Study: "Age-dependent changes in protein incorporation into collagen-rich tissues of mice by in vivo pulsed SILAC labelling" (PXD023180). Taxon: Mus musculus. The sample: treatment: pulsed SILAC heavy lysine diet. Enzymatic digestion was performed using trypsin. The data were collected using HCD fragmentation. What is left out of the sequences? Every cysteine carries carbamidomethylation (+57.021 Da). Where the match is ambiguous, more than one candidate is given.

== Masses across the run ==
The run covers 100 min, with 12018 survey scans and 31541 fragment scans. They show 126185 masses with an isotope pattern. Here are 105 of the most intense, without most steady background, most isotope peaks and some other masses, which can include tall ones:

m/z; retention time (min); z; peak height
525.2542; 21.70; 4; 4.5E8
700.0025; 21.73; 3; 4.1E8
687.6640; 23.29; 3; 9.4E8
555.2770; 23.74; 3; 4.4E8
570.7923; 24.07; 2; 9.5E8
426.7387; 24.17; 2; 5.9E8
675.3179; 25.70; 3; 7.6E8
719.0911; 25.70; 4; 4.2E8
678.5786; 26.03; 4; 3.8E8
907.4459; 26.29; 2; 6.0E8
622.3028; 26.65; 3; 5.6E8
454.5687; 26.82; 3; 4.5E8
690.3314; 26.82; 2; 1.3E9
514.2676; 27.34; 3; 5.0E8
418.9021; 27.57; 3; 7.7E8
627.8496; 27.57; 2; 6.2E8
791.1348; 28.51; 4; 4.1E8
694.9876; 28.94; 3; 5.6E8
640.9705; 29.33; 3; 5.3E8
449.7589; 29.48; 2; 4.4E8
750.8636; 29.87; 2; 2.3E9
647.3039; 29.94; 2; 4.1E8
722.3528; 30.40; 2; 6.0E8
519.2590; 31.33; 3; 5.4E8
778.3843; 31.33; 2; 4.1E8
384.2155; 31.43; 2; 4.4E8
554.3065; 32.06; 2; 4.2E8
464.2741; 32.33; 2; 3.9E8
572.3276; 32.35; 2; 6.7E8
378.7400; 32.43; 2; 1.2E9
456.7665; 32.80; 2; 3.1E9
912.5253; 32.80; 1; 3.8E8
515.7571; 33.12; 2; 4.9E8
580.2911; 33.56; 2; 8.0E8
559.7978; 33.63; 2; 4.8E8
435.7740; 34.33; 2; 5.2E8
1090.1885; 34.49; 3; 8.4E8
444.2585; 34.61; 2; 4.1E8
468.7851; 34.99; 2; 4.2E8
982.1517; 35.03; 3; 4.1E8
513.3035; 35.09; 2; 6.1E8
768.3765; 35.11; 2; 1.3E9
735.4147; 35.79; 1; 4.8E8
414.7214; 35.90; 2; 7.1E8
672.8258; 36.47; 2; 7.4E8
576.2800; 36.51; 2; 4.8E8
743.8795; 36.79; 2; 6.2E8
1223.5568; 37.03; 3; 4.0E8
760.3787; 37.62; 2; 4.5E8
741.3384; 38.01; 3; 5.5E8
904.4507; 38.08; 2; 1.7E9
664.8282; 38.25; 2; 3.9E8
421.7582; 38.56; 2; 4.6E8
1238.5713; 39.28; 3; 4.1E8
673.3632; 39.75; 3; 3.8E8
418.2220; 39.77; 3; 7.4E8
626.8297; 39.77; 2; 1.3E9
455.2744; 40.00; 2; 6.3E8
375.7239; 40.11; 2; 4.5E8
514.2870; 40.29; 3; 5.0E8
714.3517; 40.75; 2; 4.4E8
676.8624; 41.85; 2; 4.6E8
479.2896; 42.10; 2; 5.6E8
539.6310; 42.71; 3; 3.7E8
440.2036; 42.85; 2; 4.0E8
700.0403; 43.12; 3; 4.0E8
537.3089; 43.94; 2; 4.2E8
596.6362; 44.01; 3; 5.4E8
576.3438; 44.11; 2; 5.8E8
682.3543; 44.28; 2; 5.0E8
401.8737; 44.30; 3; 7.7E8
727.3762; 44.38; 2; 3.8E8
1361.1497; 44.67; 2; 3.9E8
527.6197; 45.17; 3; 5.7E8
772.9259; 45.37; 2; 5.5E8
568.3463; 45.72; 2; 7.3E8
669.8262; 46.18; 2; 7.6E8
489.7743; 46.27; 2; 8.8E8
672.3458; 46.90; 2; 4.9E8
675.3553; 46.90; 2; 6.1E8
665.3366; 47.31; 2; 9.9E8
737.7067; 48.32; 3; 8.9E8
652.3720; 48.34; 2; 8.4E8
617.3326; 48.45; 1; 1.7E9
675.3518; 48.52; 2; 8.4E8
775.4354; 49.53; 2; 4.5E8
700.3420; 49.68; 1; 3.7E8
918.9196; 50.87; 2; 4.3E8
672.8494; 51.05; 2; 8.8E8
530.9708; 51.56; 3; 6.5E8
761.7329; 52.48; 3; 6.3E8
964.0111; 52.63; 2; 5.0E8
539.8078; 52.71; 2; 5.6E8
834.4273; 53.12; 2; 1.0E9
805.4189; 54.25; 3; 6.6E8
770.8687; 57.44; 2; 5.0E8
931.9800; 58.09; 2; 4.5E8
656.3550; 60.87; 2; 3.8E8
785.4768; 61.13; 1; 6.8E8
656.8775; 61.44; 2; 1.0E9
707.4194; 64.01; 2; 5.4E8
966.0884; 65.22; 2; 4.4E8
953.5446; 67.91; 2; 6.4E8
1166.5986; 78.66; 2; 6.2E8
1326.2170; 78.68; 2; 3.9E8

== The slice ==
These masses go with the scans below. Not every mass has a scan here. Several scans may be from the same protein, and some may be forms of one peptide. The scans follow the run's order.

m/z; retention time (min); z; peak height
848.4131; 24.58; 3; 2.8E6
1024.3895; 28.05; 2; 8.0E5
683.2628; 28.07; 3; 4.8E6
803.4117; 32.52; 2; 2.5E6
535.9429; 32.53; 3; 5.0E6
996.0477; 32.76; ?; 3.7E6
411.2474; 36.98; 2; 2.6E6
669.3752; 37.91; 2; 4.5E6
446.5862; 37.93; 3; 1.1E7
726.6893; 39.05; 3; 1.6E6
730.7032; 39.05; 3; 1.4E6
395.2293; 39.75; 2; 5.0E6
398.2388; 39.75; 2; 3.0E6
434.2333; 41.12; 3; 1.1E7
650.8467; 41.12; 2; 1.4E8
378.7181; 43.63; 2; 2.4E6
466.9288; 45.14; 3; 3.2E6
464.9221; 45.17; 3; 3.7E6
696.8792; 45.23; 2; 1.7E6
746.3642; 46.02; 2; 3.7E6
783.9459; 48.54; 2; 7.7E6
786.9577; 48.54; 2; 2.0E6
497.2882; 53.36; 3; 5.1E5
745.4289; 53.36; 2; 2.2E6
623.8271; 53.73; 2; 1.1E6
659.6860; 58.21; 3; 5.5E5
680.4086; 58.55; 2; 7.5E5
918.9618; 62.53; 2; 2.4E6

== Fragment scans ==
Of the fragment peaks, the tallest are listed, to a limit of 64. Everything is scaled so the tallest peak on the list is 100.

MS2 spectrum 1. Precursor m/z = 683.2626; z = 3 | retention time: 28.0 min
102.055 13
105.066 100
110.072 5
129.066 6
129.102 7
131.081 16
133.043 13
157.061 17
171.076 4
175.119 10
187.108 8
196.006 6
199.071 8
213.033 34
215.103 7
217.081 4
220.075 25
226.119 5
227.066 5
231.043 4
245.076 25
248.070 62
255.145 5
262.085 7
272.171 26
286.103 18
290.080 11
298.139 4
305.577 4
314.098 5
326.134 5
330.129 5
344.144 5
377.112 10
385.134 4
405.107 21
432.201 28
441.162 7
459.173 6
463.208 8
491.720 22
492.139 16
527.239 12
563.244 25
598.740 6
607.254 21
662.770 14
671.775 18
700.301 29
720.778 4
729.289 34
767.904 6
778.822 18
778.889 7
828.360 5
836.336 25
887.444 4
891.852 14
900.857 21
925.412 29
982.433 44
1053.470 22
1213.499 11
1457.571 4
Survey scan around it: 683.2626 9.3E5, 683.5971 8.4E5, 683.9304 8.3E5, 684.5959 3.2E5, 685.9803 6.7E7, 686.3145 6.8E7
ID: SCEDVDECAGPQHMCPR - 99%
Annotated peaks: Imm-E = 102.055 | Imm-H = 110.072 | int(AG) = 129.066 | Imm-C(cam) = 133.043 | y1+ = 175.119 | int(DV-CO) = 187.108 | int(DV) = 215.103 | int(ED-CO) = 217.081 | a2+ = 220.075 | int(PQ) = 226.119 | int(ED-H2O) = 227.066 | int(ED) = 245.076 | b2+ = 248.070 | y2-NH3+ = 255.145 | int(CE-CO) = 262.085 | y2+ = 272.171 | int(CE) = 290.080 | int(EDV-H2O) = 326.134 | int(DVD) = 330.129 | int(EDV) = 344.144 | b3+ = 377.112 | int(CED) = 405.107 | y3+ = 432.201 | int(EDVD) = 459.173 | y7++ = 463.208 | y8++ = 491.720 | b4+ = 492.139 | y9++ = 527.239 | y4+ = 563.244 | y10-NH3++ = 598.740 | y10++ = 607.254 | y11-H2O++ = 662.770 | y11++ = 671.775 | y5+ = 700.301 | y12-NH3++ = 720.778 | y12++ = 729.289 | y13++ = 778.822 | y6+ = 828.360 | y14++ = 836.336 | y15-H2O++ = 891.852 | y15++ = 900.857 | y7+ = 925.412 | y8+ = 982.433 | y9+ = 1053.470 | y10+ = 1213.499 | y12+ = 1457.571

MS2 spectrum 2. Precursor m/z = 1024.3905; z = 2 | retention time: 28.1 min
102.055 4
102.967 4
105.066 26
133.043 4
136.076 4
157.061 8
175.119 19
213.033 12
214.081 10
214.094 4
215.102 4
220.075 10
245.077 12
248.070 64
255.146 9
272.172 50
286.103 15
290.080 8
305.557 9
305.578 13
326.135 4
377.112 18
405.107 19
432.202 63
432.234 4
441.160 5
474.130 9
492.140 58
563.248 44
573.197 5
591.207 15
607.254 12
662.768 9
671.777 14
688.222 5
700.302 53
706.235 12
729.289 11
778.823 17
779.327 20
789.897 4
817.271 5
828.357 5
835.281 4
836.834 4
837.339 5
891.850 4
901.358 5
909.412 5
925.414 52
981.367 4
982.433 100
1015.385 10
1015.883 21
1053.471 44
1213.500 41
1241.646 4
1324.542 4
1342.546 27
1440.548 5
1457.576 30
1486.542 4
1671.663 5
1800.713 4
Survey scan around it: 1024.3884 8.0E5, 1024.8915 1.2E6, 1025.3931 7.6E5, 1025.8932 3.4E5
Same neutral mass as scan 1, at another charge and at about the same time. Recurring here: scan 1's y8+, y9+, y10+, y10++, y11++, y12+, y12++ and y13++.
ID: SCEDVDECAGPQHMCPR - 99%
Annotated peaks: Imm-E = 102.055 | Imm-C(cam) = 133.043 | y1+ = 175.119 | int(DV) = 215.102 | a2+ = 220.075 | int(ED) = 245.077 | b2+ = 248.070 | y2-NH3+ = 255.146 | y2+ = 272.172 | int(CE) = 290.080 | b3+ = 377.112 | int(CED) = 405.107 | y3+ = 432.202 | b4-H2O+ = 474.130 | b4+ = 492.140 | y4+ = 563.248 | b5-H2O+ = 573.197 | b5+ = 591.207 | y10++ = 607.254 | y11-H2O++ = 662.768 | y11++ = 671.777 | b6-H2O+ = 688.222 | y5+ = 700.302 | b6+ = 706.235 | y12++ = 729.289 | y13++ = 778.823 | y13++ isotope = 779.327 | b7-H2O+ = 817.271 | y6+ = 828.357 | b7+ = 835.281 | y15-H2O++ = 891.850 | y7+ = 925.414 | y8+ = 982.433 | precursor-H2O++ = 1015.385 | precursor-NH3++ = 1015.883 | y9+ = 1053.471 | y10+ = 1213.500 | y11-H2O+ = 1324.542 | y11+ = 1342.546 | y12-NH3+ = 1440.548 | y12+ = 1457.576 | y14+ = 1671.663 | y15+ = 1800.713

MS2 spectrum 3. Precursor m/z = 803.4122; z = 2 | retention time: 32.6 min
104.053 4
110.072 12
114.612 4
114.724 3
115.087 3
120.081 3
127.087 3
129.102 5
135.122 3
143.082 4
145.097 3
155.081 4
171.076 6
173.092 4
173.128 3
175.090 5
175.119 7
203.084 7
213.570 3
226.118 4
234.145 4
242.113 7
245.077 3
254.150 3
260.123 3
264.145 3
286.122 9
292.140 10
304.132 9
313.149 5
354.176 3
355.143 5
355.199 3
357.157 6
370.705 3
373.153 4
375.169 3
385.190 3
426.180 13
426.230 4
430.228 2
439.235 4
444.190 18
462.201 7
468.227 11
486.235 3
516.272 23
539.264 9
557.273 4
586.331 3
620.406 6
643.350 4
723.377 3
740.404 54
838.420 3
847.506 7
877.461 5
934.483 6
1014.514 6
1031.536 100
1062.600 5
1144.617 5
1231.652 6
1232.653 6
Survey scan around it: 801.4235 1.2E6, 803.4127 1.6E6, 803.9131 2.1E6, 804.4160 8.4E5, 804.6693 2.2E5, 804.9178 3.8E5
ID: MATASIPGHPGPNSLR - 99%
Annotated peaks: Imm-M = 104.053 | Imm-H = 110.072 | int(PG-CO) = 127.087 | int(AT-CO) = 145.097 | int(PG) = 155.081 | int(AT) = 173.092 | a2+ = 175.090 | y1+ = 175.119 | b2+ = 203.084 | int(TAS-H2O) = 242.113 | int(TAS) = 260.123 | b3-H2O+ = 286.122 | int(PGH) = 292.140 | b3+ = 304.132 | int(SIPG) = 355.199 | b4-H2O+ = 357.157 | b4+ = 375.169 | y8-H2O++ = 430.228 | y8++ = 439.235 | b5-H2O+ = 444.190 | b5+ = 462.201 | y10++ = 516.272 | b6-H2O+ = 557.273 | y5+ = 586.331 | y6+ = 643.350 | y7-NH3+ = 723.377 | y7+ = 740.404 | y8+ = 877.461 | y9+ = 934.483 | y10-NH3+ = 1014.514 | y10+ = 1031.536 | y11+ = 1144.617 | y12+ = 1231.652 | y12+ isotope = 1232.653

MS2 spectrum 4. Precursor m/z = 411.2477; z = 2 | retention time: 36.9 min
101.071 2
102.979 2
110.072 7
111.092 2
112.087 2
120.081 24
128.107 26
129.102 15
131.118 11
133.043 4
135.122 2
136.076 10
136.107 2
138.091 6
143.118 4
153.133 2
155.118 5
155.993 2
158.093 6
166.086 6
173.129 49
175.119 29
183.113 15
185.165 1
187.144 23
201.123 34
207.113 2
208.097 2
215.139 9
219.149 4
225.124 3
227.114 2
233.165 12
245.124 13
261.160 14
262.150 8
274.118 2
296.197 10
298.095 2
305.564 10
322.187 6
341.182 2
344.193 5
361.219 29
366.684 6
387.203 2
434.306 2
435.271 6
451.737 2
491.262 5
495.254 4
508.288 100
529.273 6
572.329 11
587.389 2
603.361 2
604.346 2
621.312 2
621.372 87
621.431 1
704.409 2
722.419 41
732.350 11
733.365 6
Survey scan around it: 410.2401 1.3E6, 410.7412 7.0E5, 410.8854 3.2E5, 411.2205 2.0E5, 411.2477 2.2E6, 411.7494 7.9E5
ID: VTIFVSR - 99%
Annotated peaks: Imm-R-NH3 = 112.087 | Imm-F = 120.081 | y1-NH3+ = 158.093 | a2+ = 173.129 | y1+ = 175.119 | b2-H2O+ = 183.113 | int(TI-CO) = 187.144 | b2+ = 201.123 | int(TI) = 215.139 | int(IF-CO) = 233.165 | y2-NH3+ = 245.124 | int(IF) = 261.160 | y2+ = 262.150 | b3-H2O+ = 296.197 | y3-NH3+ = 344.193 | y3+ = 361.219 | y4-NH3+ = 491.262 | y4+ = 508.288 | y5-H2O+ = 603.361 | y5-NH3+ = 604.346 | y5+ = 621.372 | y6-H2O+ = 704.409 | y6+ = 722.419

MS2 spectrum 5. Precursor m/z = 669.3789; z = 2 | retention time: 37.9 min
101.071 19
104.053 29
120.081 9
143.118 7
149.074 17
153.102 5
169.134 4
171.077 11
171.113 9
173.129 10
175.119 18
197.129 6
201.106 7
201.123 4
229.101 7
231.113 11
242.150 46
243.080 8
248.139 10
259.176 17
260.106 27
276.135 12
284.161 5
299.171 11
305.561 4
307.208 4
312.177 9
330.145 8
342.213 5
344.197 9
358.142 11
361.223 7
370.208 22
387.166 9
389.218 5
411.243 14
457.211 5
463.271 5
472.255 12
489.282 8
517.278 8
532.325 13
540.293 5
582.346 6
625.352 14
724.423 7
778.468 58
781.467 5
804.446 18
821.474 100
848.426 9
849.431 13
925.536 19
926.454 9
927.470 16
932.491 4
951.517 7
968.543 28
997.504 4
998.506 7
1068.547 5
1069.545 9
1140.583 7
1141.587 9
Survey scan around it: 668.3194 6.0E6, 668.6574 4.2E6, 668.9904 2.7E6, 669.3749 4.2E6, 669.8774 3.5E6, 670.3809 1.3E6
ID: AGLQFPVGR(+0.98)VHR - 90%
Annotated peaks: a2+ = 101.071 | Imm-F = 120.081 | int(GL-CO) = 143.118 | int(PV-CO) = 169.134 | int(GL) = 171.113 | y1+ = 175.119 | int(PV) = 197.129 | b3+ = 242.150 | int(QF-CO) = 248.139 | int(QF) = 276.135 | int(GLQ) = 299.171 | y2+ = 312.177 | a4+ = 342.213 | int(FPV) = 344.197 | b4+ = 370.208 | int(LQF) = 389.218 | y3+ = 411.243 | int(QFPV) = 472.255 | a5+ = 489.282 | b5+ = 517.278 | y9-NH3++ = 540.293 | y5+ = 625.352 | y6+ = 724.423 | y7-NH3+ = 804.446 | y7+ = 821.474 | y8-NH3+ = 951.517 | y8+ = 968.543

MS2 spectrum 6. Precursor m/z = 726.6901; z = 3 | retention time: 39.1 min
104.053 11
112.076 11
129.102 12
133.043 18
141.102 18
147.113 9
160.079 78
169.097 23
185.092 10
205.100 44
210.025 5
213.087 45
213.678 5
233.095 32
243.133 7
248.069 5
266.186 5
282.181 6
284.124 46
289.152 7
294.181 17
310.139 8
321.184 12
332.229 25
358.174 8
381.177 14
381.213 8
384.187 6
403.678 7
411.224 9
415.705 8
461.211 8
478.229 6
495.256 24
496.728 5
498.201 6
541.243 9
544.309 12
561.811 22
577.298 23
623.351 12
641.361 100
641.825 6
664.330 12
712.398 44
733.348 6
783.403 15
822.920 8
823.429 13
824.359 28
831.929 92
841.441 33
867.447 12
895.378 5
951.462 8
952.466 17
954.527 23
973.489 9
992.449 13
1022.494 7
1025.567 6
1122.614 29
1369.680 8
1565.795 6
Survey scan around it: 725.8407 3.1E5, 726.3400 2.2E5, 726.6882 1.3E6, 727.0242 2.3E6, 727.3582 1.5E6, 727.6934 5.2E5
ID: MTPDAPPVSCPALEAPPDGKK - 99%
Annotated peaks: Imm-M = 104.053 | y1-H2O+ = 129.102 | Imm-C(cam) = 133.043 | int(AP-CO) = 141.102 | y1+ = 147.113 | int(AP) = 169.097 | int(PD-CO) = 185.092 | a2+ = 205.100 | int(PD) = 213.087 | b2+ = 233.095 | int(LE) = 243.133 | int(SC) = 248.069 | int(PAL) = 282.181 | int(PDA) = 284.124 | int(PPV) = 294.181 | int(PPD) = 310.139 | y6++ = 321.184 | y3+ = 332.229 | int(PDAP) = 381.177 | int(PPVS) = 381.213 | int(PALE) = 411.224 | int(PDAPP) = 478.229 | int(PPDGK) = 495.256 | b5-H2O+ = 498.201 | int(PPVSC) = 541.243 | y5+ = 544.309 | y11++ = 561.811 | int(PDAPPV) = 577.298 | y6-H2O+ = 623.351 | y6+ = 641.361 | y12++ = 641.825 | y7+ = 712.398 | y15++ = 783.403 | y16-H2O++ = 822.920 | y8-H2O+ = 823.429 | y16++ = 831.929 | y8+ = 841.441 | y17++ = 867.447 | y9+ = 954.527 | y19++ = 973.489 | y10+ = 1025.567 | y11+ = 1122.614 | y13+ = 1369.680 | y15+ = 1565.795

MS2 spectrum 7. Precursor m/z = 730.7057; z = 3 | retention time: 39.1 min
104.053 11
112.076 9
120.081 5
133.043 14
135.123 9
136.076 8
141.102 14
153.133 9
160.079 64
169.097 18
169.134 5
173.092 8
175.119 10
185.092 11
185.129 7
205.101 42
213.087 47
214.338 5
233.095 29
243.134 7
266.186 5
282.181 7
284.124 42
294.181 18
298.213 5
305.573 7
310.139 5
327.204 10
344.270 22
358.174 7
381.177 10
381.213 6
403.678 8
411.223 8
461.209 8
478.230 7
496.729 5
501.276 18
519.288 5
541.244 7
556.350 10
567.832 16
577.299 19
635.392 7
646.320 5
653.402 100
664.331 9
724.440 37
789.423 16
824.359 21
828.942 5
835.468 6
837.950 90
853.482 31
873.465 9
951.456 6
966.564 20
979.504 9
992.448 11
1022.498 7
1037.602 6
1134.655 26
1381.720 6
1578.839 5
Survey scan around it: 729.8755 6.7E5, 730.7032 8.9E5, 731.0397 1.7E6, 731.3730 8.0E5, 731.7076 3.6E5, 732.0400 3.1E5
Compared with scan 6, this peptide measures about 12.05 Da heavier. Recurring here: that scan's b2+. Shifted by that mass, divided by the ion's charge: scan 6's y3+ to 344.270, y5+ to 556.350, y6+ to 653.402, y6++ to 327.204, y7+ to 724.440.
ID: MTPDAPPVSCPALEAPPDGK(+6.02)K(+6.02) - 99%
Annotated peaks: Imm-M = 104.053 | Imm-C(cam) = 133.043 | y1-H2O+ = 135.123 | int(AP-CO) = 141.102 | y1+ = 153.133 | int(AP) = 169.097 | int(PD-CO) = 185.092 | int(AL) = 185.129 | a2+ = 205.101 | int(PD) = 213.087 | b2+ = 233.095 | int(LE) = 243.134 | int(PAL) = 282.181 | int(PDA) = 284.124 | int(PPV) = 294.181 | int(PPD) = 310.139 | y6++ = 327.204 | y3+ = 344.270 | int(PDAP) = 381.177 | int(PPVS) = 381.213 | int(PALE) = 411.223 | int(PDAPP) = 478.230 | int(PPDGK(+6.02)) = 501.276 | int(PPVSC) = 541.244 | y5+ = 556.350 | y11++ = 567.832 | int(PDAPPV) = 577.299 | y6-H2O+ = 635.392 | y6+ = 653.402 | y7+ = 724.440 | y15++ = 789.423 | y16-H2O++ = 828.942 | y8-H2O+ = 835.468 | y16++ = 837.950 | y8+ = 853.482 | y17++ = 873.465 | y9+ = 966.564 | y19++ = 979.504 | y10+ = 1037.602 | y11+ = 1134.655 | y13+ = 1381.720

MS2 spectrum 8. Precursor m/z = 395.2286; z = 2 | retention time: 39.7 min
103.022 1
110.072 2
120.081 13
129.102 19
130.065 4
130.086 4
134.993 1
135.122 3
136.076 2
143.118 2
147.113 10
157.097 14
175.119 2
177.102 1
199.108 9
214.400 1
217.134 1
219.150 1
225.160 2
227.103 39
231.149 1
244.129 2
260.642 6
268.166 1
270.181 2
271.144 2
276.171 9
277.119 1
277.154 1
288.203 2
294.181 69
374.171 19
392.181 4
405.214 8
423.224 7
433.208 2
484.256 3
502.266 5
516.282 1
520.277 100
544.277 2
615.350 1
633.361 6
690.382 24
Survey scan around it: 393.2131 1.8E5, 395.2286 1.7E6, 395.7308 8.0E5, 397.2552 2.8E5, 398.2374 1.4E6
ID: VGIPEFK - 99%
Annotated peaks: Imm-F = 120.081 | a2+ = 129.102 | y1-NH3+ = 130.086 | y1+ = 147.113 | b2+ = 157.097 | int(PE-CO) = 199.108 | int(PE) = 227.103 | y4++ = 260.642 | int(GIP) = 268.166 | b3+ = 270.181 | y2-H2O+ = 276.171 | int(EF) = 277.119 | y2-NH3+ = 277.154 | y2+ = 294.181 | int(PEF) = 374.171 | y3-H2O+ = 405.214 | y3+ = 423.224 | y4-H2O+ = 502.266 | y4+ = 520.277 | y5-H2O+ = 615.350 | y5+ = 633.361 | y6+ = 690.382

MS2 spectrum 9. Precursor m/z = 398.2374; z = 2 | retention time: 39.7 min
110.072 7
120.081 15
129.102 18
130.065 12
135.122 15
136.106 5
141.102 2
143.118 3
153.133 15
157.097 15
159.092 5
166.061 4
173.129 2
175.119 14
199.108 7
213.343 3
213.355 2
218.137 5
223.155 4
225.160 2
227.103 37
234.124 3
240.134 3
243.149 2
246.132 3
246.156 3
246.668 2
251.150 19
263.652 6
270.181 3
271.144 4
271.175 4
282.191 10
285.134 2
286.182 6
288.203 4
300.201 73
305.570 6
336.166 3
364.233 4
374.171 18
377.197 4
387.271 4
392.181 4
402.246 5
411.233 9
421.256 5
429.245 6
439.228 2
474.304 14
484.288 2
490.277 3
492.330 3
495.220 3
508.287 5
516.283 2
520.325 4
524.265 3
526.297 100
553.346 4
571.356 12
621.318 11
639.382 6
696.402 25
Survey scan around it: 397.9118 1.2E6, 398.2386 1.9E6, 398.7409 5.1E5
Relative to scan 8, the neutral mass is about 6.02 Da heavier. The peaks in common include that scan's b2+ and b3+. Shifted by that mass, divided by the ion's charge: scan 8's y1+ to 153.133, y2+ to 300.201, y3+ to 429.245, y4+ to 526.297, y4++ to 263.652.
ID: VGIPEFK(+6.02) - 99%
Annotated peaks: Imm-F = 120.081 | a2+ = 129.102 | y1-H2O+ = 135.122 | y1-NH3+ = 136.106 | y1+ = 153.133 | b2+ = 157.097 | int(PE-CO) = 199.108 | int(PE) = 227.103 | y4++ = 263.652 | b3+ = 270.181 | y2-H2O+ = 282.191 | y2+ = 300.201 | int(PEF) = 374.171 | y3-H2O+ = 411.233 | y3+ = 429.245 | y4-H2O+ = 508.287 | y4+ = 526.297 | y5+ = 639.382 | y6+ = 696.402

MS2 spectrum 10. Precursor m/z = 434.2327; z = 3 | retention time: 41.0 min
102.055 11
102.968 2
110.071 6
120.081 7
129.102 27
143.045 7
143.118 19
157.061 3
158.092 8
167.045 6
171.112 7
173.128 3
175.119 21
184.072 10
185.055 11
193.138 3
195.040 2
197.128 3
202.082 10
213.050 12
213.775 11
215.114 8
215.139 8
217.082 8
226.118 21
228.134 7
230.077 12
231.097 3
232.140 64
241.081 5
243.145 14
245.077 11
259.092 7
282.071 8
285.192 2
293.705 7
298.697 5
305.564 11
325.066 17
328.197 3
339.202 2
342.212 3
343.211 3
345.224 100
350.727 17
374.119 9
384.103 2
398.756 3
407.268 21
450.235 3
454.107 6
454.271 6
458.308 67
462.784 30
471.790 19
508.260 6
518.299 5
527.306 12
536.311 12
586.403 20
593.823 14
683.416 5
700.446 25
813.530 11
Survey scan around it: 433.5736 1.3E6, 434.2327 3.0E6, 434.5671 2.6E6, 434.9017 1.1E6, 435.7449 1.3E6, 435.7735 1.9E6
ID: NDEELNKLLGR - 99%
Annotated peaks: Imm-E = 102.055 | int(LG-CO) = 143.118 | y1-NH3+ = 158.092 | int(LG) = 171.112 | y1+ = 175.119 | a2+ = 202.082 | b2-NH3+ = 213.050 | y2-NH3+ = 215.114 | int(DE-CO) = 217.082 | int(LN) = 228.134 | b2+ = 230.077 | int(EE-CO) = 231.097 | y2+ = 232.140 | int(EE-H2O) = 241.081 | int(NK) = 243.145 | int(DE) = 245.077 | int(EE) = 259.092 | y5-NH3++ = 285.192 | y5++ = 293.705 | y3-NH3+ = 328.197 | y6-NH3++ = 342.212 | y3+ = 345.224 | y6++ = 350.727 | int(DEE) = 374.119 | y7-NH3++ = 398.756 | y7++ = 407.268 | y4+ = 458.308 | y8-H2O++ = 462.784 | y8++ = 471.790 | y9-H2O++ = 527.306 | y9++ = 536.311 | y5+ = 586.403 | y10++ = 593.823 | y6-NH3+ = 683.416 | y6+ = 700.446 | y7+ = 813.530

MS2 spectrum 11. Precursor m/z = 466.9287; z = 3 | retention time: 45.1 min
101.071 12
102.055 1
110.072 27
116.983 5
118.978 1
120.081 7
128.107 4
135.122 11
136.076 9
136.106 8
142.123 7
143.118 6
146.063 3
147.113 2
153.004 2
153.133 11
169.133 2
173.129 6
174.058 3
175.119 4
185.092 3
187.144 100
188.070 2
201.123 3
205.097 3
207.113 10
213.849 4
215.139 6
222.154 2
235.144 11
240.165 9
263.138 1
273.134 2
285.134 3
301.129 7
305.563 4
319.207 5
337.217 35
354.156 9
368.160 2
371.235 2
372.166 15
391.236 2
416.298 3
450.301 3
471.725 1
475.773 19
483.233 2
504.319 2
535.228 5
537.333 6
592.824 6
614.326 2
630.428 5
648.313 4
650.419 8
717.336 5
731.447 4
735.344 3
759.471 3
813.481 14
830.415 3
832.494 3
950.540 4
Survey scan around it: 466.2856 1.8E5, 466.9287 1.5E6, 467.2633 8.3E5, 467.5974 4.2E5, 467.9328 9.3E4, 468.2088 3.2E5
ID: TISFHYLSLPSK(+6.02) - 99%
Annotated peaks: Imm-H = 110.072 | Imm-F = 120.081 | y1-H2O+ = 135.122 | Imm-Y = 136.076 | y1-NH3+ = 136.106 | y1+ = 153.133 | int(IS-CO) = 173.129 | int(PS) = 185.092 | a2+ = 187.144 | int(IS) = 201.123 | b2+ = 215.139 | y2-H2O+ = 222.154 | y2+ = 240.165 | int(HY-CO) = 273.134 | int(FH) = 285.134 | int(HY) = 301.129 | y3-H2O+ = 319.207 | y3+ = 337.217 | int(SFH-H2O) = 354.156 | int(SFH) = 372.166 | y4+ = 450.301 | y8++ = 475.773 | int(SFHY) = 535.228 | y5+ = 537.333 | y10++ = 592.824 | y6+ = 650.419 | y7+ = 813.481 | y8+ = 950.540

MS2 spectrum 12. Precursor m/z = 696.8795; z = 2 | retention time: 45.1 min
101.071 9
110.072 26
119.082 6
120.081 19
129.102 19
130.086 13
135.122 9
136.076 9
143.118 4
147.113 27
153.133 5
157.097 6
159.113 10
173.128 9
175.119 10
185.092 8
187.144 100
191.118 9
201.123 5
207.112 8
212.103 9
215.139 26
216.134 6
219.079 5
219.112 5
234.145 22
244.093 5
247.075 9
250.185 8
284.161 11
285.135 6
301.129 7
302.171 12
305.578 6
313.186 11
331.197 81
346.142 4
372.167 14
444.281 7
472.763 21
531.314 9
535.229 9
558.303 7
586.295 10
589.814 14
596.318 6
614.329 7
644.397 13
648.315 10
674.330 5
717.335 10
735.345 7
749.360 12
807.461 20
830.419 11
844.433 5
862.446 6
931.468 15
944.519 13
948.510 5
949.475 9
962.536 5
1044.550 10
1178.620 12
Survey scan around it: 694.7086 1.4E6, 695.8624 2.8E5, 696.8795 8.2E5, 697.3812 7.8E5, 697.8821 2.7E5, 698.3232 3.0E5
Against scan 11, this peptide measures about 6.02 Da lighter. The peaks in common include that scan's b2+. Moved by the same mass: that scan's y1+ to 147.113, y2+ to 234.145, y3+ to 331.197, y4+ to 444.281, y5+ to 531.314.
ID: TISFHYLSLPSK - 99%
Annotated peaks: Imm-H = 110.072 | Imm-F = 120.081 | y1-H2O+ = 129.102 | y1-NH3+ = 130.086 | Imm-Y = 136.076 | y1+ = 147.113 | int(PS-CO) = 157.097 | int(IS-CO) = 173.128 | int(PS) = 185.092 | a2+ = 187.144 | int(IS) = 201.123 | b2+ = 215.139 | y2-H2O+ = 216.134 | y2+ = 234.145 | b3-H2O+ = 284.161 | int(FH) = 285.135 | int(HY) = 301.129 | b3+ = 302.171 | y3-H2O+ = 313.186 | y3+ = 331.197 | int(SFH) = 372.167 | y4+ = 444.281 | y8++ = 472.763 | y5+ = 531.314 | int(SFHY) = 535.229 | a5+ = 558.303 | b5+ = 586.295 | y10++ = 589.814 | y6+ = 644.397 | b6+ = 749.360 | y7+ = 807.461 | b7-H2O+ = 844.433 | b7+ = 862.446 | b8-H2O+ = 931.468 | y8+ = 944.519 | b8+ = 949.475 | b9-H2O+ = 1044.550 | y10+ = 1178.620

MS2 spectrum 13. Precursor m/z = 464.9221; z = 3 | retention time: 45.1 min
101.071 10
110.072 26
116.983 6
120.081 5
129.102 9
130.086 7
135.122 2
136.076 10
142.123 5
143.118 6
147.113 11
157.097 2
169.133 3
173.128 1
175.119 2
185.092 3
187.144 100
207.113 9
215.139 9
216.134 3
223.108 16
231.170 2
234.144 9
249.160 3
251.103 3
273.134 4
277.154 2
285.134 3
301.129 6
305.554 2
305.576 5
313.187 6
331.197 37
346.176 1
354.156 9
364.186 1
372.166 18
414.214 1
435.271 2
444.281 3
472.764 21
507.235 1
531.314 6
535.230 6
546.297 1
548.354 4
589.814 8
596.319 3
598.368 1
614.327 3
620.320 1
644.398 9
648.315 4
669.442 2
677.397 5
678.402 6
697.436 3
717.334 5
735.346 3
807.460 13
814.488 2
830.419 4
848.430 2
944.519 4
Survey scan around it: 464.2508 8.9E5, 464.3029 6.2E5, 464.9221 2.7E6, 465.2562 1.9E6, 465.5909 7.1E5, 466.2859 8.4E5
Same neutral mass as scan 12, in a different charge state and at about the same time. Recurring here: that scan's y3+, y4+, y5+, y6+, y7+, y8+, y8++ and y10++.
ID: TISFHYLSLPSK - 99%
Annotated peaks: Imm-H = 110.072 | Imm-F = 120.081 | y1-H2O+ = 129.102 | y1-NH3+ = 130.086 | Imm-Y = 136.076 | y1+ = 147.113 | y3-H2O++ = 157.097 | int(PS) = 185.092 | a2+ = 187.144 | b2+ = 215.139 | y2-H2O+ = 216.134 | y2+ = 234.144 | int(YL-CO) = 249.160 | int(HY-CO) = 273.134 | int(YL) = 277.154 | int(FH) = 285.134 | int(HY) = 301.129 | y3-H2O+ = 313.187 | y3+ = 331.197 | int(YLS-H2O) = 346.176 | int(SFH-H2O) = 354.156 | int(YLS) = 364.186 | int(SFH) = 372.166 | int(HYL) = 414.214 | y4+ = 444.281 | y8++ = 472.764 | y5+ = 531.314 | int(SFHY) = 535.230 | y9++ = 546.297 | y10++ = 589.814 | y6+ = 644.398 | y7+ = 807.460 | y8+ = 944.519

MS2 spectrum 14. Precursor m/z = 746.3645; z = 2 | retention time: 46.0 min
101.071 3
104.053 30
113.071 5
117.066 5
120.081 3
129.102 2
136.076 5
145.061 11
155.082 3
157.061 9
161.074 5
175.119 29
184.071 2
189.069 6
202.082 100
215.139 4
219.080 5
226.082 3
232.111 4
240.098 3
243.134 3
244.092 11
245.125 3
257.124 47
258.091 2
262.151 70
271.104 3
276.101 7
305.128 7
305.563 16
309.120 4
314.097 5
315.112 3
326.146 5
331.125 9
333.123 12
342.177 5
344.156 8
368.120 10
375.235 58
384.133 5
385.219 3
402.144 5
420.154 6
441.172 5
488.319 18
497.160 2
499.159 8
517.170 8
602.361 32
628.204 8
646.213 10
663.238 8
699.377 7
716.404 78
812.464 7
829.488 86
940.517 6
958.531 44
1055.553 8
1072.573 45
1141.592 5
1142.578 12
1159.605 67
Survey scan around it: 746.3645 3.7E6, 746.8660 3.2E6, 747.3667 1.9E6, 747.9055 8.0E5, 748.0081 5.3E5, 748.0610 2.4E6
ID: SGGMSNELNNIISR - 99%
Annotated peaks: Imm-M = 104.053 | a2+ = 117.066 | b2+ = 145.061 | int(GM-CO) = 161.074 | y1+ = 175.119 | b3-H2O+ = 184.071 | int(GM) = 189.069 | b3+ = 202.082 | int(EL-CO) = 215.139 | int(MS) = 219.080 | int(NE-H2O) = 226.082 | int(EL) = 243.134 | int(NE) = 244.092 | y2-NH3+ = 245.125 | int(GMS-H2O) = 258.091 | y2+ = 262.151 | int(GMS) = 276.101 | a4+ = 305.128 | b4-H2O+ = 315.112 | int(SNE) = 331.125 | b4+ = 333.123 | int(LNN) = 342.177 | y3+ = 375.235 | b5-H2O+ = 402.144 | b5+ = 420.154 | y4+ = 488.319 | b6-NH3+ = 517.170 | y5+ = 602.361 | b7-NH3+ = 646.213 | b7+ = 663.238 | y6-NH3+ = 699.377 | y6+ = 716.404 | y7-NH3+ = 812.464 | y7+ = 829.488 | y8-H2O+ = 940.517 | y8+ = 958.531 | y9-NH3+ = 1055.553 | y9+ = 1072.573 | y10-H2O+ = 1141.592 | y10-NH3+ = 1142.578 | y10+ = 1159.605

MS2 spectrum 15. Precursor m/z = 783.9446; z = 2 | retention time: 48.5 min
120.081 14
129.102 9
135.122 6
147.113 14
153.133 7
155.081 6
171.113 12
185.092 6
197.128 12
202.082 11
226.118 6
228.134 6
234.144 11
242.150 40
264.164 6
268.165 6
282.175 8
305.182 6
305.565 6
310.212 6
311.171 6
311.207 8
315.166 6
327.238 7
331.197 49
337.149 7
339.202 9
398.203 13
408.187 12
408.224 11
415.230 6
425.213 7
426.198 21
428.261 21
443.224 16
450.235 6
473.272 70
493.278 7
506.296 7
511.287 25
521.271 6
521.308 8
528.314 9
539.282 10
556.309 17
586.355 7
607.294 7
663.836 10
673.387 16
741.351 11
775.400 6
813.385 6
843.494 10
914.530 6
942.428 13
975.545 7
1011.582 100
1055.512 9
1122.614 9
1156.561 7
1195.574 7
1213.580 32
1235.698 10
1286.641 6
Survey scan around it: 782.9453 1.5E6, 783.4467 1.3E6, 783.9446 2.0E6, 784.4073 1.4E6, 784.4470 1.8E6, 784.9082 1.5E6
ID: LGASNLPAGISLPASAK - 99%
Annotated peaks: y1-H2O+ = 129.102 | y1+ = 147.113 | b2+ = 171.113 | int(SN) = 202.082 | int(PAG) = 226.118 | int(NL) = 228.134 | b3+ = 242.150 | y3+ = 305.182 | b4-H2O+ = 311.171 | int(SNL) = 315.166 | int(LPAG) = 339.202 | a5+ = 415.230 | b5-H2O+ = 425.213 | b5-NH3+ = 426.198 | b5+ = 443.224 | y5+ = 473.272 | y11++ = 506.296 | a6+ = 528.314 | b6-NH3+ = 539.282 | b6+ = 556.309 | y6+ = 586.355 | y7+ = 673.387 | y9+ = 843.494 | y10+ = 914.530 | y11+ = 1011.582

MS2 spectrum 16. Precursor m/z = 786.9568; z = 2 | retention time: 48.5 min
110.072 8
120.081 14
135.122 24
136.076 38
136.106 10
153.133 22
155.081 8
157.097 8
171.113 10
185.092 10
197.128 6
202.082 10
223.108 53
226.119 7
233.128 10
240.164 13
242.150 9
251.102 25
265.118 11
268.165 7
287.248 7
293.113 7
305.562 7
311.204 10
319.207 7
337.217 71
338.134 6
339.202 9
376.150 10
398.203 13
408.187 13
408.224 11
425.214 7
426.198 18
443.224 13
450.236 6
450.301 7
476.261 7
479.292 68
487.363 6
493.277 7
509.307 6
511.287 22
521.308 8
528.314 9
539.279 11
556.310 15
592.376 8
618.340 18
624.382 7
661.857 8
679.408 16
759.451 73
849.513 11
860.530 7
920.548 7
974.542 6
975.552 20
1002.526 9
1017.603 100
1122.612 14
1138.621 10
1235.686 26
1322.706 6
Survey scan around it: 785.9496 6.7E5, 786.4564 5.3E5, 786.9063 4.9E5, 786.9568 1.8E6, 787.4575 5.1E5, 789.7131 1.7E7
Against scan 15, this peptide measures about 6.02 Da heavier. Shared peaks include scan 15's b2+, b3+, b5+ and b6+. Moved by the same mass: that scan's y1+ to 153.133, y3+ to 311.204, y5+ to 479.292, y6+ to 592.376, y7+ to 679.408.
ID: LGASNLPAGISLPASAK(+6.02) - 99%
Annotated peaks: y1-H2O+ = 135.122 | y1-NH3+ = 136.106 | y1+ = 153.133 | b2+ = 171.113 | int(PAG) = 226.119 | b3+ = 242.150 | y3+ = 311.204 | int(LPAG) = 339.202 | b5-H2O+ = 425.214 | b5-NH3+ = 426.198 | b5+ = 443.224 | y5+ = 479.292 | y11++ = 509.307 | a6+ = 528.314 | b6-NH3+ = 539.279 | b6+ = 556.310 | y6+ = 592.376 | y7+ = 679.408 | y9+ = 849.513 | y10+ = 920.548 | y11+ = 1017.603

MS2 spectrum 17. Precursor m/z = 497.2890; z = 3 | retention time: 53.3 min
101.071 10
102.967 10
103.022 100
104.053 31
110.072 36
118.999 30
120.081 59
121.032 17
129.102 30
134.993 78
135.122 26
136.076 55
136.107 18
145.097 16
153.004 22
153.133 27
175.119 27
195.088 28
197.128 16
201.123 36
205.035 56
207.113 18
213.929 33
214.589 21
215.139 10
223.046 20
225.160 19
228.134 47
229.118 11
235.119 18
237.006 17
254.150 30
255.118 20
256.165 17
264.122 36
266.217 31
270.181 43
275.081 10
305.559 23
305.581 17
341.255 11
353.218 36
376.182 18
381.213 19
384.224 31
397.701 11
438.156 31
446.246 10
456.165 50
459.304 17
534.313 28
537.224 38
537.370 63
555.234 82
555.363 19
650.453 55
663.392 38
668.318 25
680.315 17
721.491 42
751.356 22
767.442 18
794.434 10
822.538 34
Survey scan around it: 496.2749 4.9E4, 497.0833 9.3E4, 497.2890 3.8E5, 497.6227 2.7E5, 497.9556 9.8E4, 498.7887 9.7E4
ID: HGCTVLTALGTILK(+6.02) - 99%
Annotated peaks: Imm-H = 110.072 | y1-H2O+ = 135.122 | y1-NH3+ = 136.107 | y1+ = 153.133 | b2+ = 195.088 | y2+ = 266.217 | b7-H2O++ = 376.182 | b4-H2O+ = 438.156 | b4+ = 456.165 | b5-H2O+ = 537.224 | y5+ = 537.370 | b5+ = 555.234 | y6+ = 650.453 | b6+ = 668.318 | y7+ = 721.491 | b7-H2O+ = 751.356 | y8+ = 822.538

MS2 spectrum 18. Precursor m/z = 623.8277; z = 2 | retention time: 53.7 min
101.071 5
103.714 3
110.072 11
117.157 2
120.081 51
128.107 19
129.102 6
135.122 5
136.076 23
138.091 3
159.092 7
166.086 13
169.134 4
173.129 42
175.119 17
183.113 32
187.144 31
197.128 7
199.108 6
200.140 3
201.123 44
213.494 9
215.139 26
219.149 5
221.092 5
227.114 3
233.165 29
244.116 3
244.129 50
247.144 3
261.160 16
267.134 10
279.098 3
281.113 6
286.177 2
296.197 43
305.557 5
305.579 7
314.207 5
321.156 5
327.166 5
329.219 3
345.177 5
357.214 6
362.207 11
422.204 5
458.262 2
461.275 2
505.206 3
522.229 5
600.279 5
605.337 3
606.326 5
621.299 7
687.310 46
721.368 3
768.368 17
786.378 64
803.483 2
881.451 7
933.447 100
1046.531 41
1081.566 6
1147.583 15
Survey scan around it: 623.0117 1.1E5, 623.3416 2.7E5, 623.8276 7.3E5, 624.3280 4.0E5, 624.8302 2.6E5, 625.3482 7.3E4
Relative to scan 4, this peptide measures about 425.16 Da heavier. Recurring here: that scan's b2+. Moved by the same mass: scan 4's y1+ to 600.279 (y4+ here), y2+ to 687.310 (y5+ here), y3+ to 786.378 (y6+ here), y4+ to 933.447 (y7+ here), y5+ to 1046.531 (y8+ here).
ID: VTIFVSRYDF - 99%
Annotated peaks: Imm-F = 120.081 | Imm-Y = 136.076 | y1+ = 166.086 | a2+ = 173.129 | b2-H2O+ = 183.113 | int(TI-CO) = 187.144 | int(TI-H2O) = 197.128 | b2+ = 201.123 | int(TI) = 215.139 | int(FV-CO) = 219.149 | int(IF-CO) = 233.165 | int(FV) = 247.144 | int(IF) = 261.160 | int(YD) = 279.098 | y2+ = 281.113 | b3-H2O+ = 296.197 | b3+ = 314.207 | int(TIF) = 362.207 | b4+ = 461.275 | int(SRYD) = 522.229 | y4+ = 600.279 | y5+ = 687.310 | y6-H2O+ = 768.368 | y6+ = 786.378 | b7+ = 803.483 | y7+ = 933.447 | y8+ = 1046.531 | b9+ = 1081.566 | y9+ = 1147.583

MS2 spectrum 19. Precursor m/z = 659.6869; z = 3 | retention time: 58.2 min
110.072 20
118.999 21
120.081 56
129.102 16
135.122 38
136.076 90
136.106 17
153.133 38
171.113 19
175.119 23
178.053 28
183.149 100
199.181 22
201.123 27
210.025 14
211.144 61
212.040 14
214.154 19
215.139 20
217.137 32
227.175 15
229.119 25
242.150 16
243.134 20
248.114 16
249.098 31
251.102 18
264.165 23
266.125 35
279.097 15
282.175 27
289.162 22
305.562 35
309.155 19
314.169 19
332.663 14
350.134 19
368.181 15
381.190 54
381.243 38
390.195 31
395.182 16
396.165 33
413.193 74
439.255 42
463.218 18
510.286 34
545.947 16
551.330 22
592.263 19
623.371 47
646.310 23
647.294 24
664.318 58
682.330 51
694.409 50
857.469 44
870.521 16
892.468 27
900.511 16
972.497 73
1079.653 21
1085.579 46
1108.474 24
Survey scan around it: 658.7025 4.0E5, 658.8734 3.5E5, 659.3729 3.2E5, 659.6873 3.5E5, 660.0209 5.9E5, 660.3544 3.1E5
ID: QHFPATPLLDYALEVEK(+6.02) - 99%
Annotated peaks: Imm-H = 110.072 | Imm-F = 120.081 | y1-H2O+ = 135.122 | Imm-Y = 136.076 | y1-NH3+ = 136.106 | y1+ = 153.133 | int(PL-CO) = 183.149 | int(LL-CO) = 199.181 | int(LD-CO) = 201.123 | int(PL) = 211.144 | int(LE-CO) = 215.139 | int(LL) = 227.175 | int(LD) = 229.119 | int(LE) = 243.134 | b2-H2O+ = 248.114 | b2-NH3+ = 249.098 | int(DY-CO) = 251.102 | y2-H2O+ = 264.165 | b2+ = 266.125 | int(DY) = 279.097 | y2+ = 282.175 | int(ALE) = 314.169 | b6-H2O++ = 332.663 | int(DYA) = 350.134 | b7-H2O++ = 381.190 | y3+ = 381.243 | b7++ = 390.195 | b3-H2O+ = 395.182 | b3-NH3+ = 396.165 | b3+ = 413.193 | int(PLLD) = 439.255 | int(LDYA) = 463.218 | y4+ = 510.286 | y5+ = 623.371 | b6-H2O+ = 664.318 | b6+ = 682.330 | y6+ = 694.409 | y7+ = 857.469 | b8+ = 892.468 | y8+ = 972.497 | y9+ = 1085.579

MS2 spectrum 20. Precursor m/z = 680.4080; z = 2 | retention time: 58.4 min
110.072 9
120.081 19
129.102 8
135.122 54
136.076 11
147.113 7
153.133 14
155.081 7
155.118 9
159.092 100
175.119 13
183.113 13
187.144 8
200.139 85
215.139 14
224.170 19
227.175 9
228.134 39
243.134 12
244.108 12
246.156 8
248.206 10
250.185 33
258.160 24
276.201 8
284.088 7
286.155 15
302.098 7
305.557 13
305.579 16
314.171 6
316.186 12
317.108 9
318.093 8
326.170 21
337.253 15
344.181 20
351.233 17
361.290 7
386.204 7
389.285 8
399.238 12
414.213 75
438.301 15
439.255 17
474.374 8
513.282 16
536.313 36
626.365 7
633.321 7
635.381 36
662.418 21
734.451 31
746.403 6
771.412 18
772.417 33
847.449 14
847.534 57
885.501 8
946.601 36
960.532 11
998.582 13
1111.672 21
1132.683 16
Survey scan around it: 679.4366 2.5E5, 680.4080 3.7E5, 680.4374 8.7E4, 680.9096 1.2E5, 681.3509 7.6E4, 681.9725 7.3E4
ID: NLWVLVVGQTPK(+6.02) - 99%
Annotated peaks: y1-H2O+ = 135.122 | y1+ = 153.133 | Imm-W = 159.092 | a2+ = 200.139 | b2+ = 228.134 | y2+ = 250.185 | int(WV-CO) = 258.160 | int(WV) = 286.155 | y3+ = 351.233 | int(VGQT) = 386.204 | int(LWV) = 399.238 | b3+ = 414.213 | b4+ = 513.282 | y5+ = 536.313 | b5+ = 626.365 | y6+ = 635.381 | y7+ = 734.451 | y8+ = 847.534 | y9+ = 946.601 | y10+ = 1132.683

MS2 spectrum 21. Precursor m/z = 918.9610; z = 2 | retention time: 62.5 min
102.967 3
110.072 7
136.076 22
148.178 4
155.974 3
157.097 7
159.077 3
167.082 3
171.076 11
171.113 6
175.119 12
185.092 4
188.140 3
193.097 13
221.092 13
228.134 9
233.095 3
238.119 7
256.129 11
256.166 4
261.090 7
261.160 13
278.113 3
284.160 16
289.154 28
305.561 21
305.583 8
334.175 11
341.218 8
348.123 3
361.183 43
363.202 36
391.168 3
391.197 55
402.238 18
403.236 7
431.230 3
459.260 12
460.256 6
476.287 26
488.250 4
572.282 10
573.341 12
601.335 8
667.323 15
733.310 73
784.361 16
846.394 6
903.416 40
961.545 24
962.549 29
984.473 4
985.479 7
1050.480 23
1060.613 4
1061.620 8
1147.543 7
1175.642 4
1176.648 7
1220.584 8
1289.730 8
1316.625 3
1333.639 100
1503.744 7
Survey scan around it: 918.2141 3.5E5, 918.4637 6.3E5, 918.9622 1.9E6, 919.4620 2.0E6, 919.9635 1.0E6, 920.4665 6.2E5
ID: GYIGLP(+15.99)GLFGLP(+15.99)GSDGER - 75%
Annotated peaks: Imm-Y = 136.076 | int(P(+15.99)G) = 171.076 | int(IG) = 171.113 | y1+ = 175.119 | a2+ = 193.097 | b2+ = 221.092 | int(LF) = 261.160 | int(GLP(+15.99)) = 284.160 | b3+ = 334.175 | y3+ = 361.183 | a4+ = 363.202 | b4+ = 391.197 | int(P(+15.99)GLF) = 431.230 | int(P(+15.99)GLFG) = 488.250 | int(P(+15.99)GLFGL) = 601.335 | y13++ = 667.323 | y7+ = 733.310 | y8+ = 846.394 | y9+ = 903.416 | y10+ = 1050.480 | y12+ = 1220.584 | y13+ = 1333.639 | y15+ = 1503.744

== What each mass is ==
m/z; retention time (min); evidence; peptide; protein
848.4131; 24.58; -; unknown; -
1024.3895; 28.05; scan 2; SCEDVDECAGPQHMCPR; Fbln7
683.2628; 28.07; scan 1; SCEDVDECAGPQHMCPR; Fbln7
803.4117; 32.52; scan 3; MATASIPGHPGPNSLR; Fbln7
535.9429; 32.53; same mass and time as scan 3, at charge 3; MATASIPGHPGPNSLR; Fbln7
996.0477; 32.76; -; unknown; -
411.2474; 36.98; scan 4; VTIFVSR; Fbln7
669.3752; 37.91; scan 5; AGLQFPVGR(+0.98)VHR; H2ac4 (or a close relative)
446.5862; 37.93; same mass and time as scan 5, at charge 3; AGLQFPVGR(+0.98)VHR; H2ac4 (or a close relative)
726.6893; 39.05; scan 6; MTPDAPPVSCPALEAPPDGKK; Fbln7
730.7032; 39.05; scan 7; MTPDAPPVSCPALEAPPDGK(+6.02)K(+6.02); Fbln7
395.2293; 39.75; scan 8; VGIPEFK; Cpm
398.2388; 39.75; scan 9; VGIPEFK(+6.02); Cpm
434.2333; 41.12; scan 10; NDEELNKLLGR; H2ac4 (or a close relative)
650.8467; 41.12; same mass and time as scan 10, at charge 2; NDEELNKLLGR; H2ac4 (or a close relative)
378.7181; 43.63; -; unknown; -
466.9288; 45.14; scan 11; TISFHYLSLPSK(+6.02); Fbln7
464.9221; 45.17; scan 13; TISFHYLSLPSK; Fbln7
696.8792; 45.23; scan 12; TISFHYLSLPSK; Fbln7
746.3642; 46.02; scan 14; SGGMSNELNNIISR; Acly
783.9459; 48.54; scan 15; LGASNLPAGISLPASAK; Slc3a2
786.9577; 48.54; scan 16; LGASNLPAGISLPASAK(+6.02); Slc3a2
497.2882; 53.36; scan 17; HGCTVLTALGTILK(+6.02); Mb
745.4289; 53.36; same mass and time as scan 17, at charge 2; HGCTVLTALGTILK(+6.02); Mb
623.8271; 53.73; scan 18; VTIFVSRYDF; Fbln7
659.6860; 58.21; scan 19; QHFPATPLLDYALEVEK(+6.02); Acly
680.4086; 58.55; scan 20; NLWVLVVGQTPK(+6.02); Cpm
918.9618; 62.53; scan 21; GYIGLP(+15.99)GLFGLP(+15.99)GSDGER (uncertain); Col27a1, if the peptide is right

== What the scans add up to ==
- Scans 1, 2, 3, 4, 6, 7, 11, 12, 13 and 18: 6 peptides of Fibulin-7 (Fbln7, Q501P1). These scans cover residues 72-92, 268-284, 337-348, 358-373 and 431-440 of its 440 residues.
- Scans 5 and 10: 2 peptides of Histone H2A type 1-B (H2ac4, C0HKE1). These scans cover residues 22-33 and 90-100 of its 130 residues. Each could also come from a close relative.
- Scans 8, 9 and 20: 2 peptides of Carboxypeptidase M (Cpm, Q80V42). These scans cover residues 56-67 and 71-77 of its 443 residues.
- Scans 14 and 19: 2 peptides of ATP-citrate synthase (Acly, Q91V92). These scans cover residues 653-666 and 986-1002 of its 1091 residues.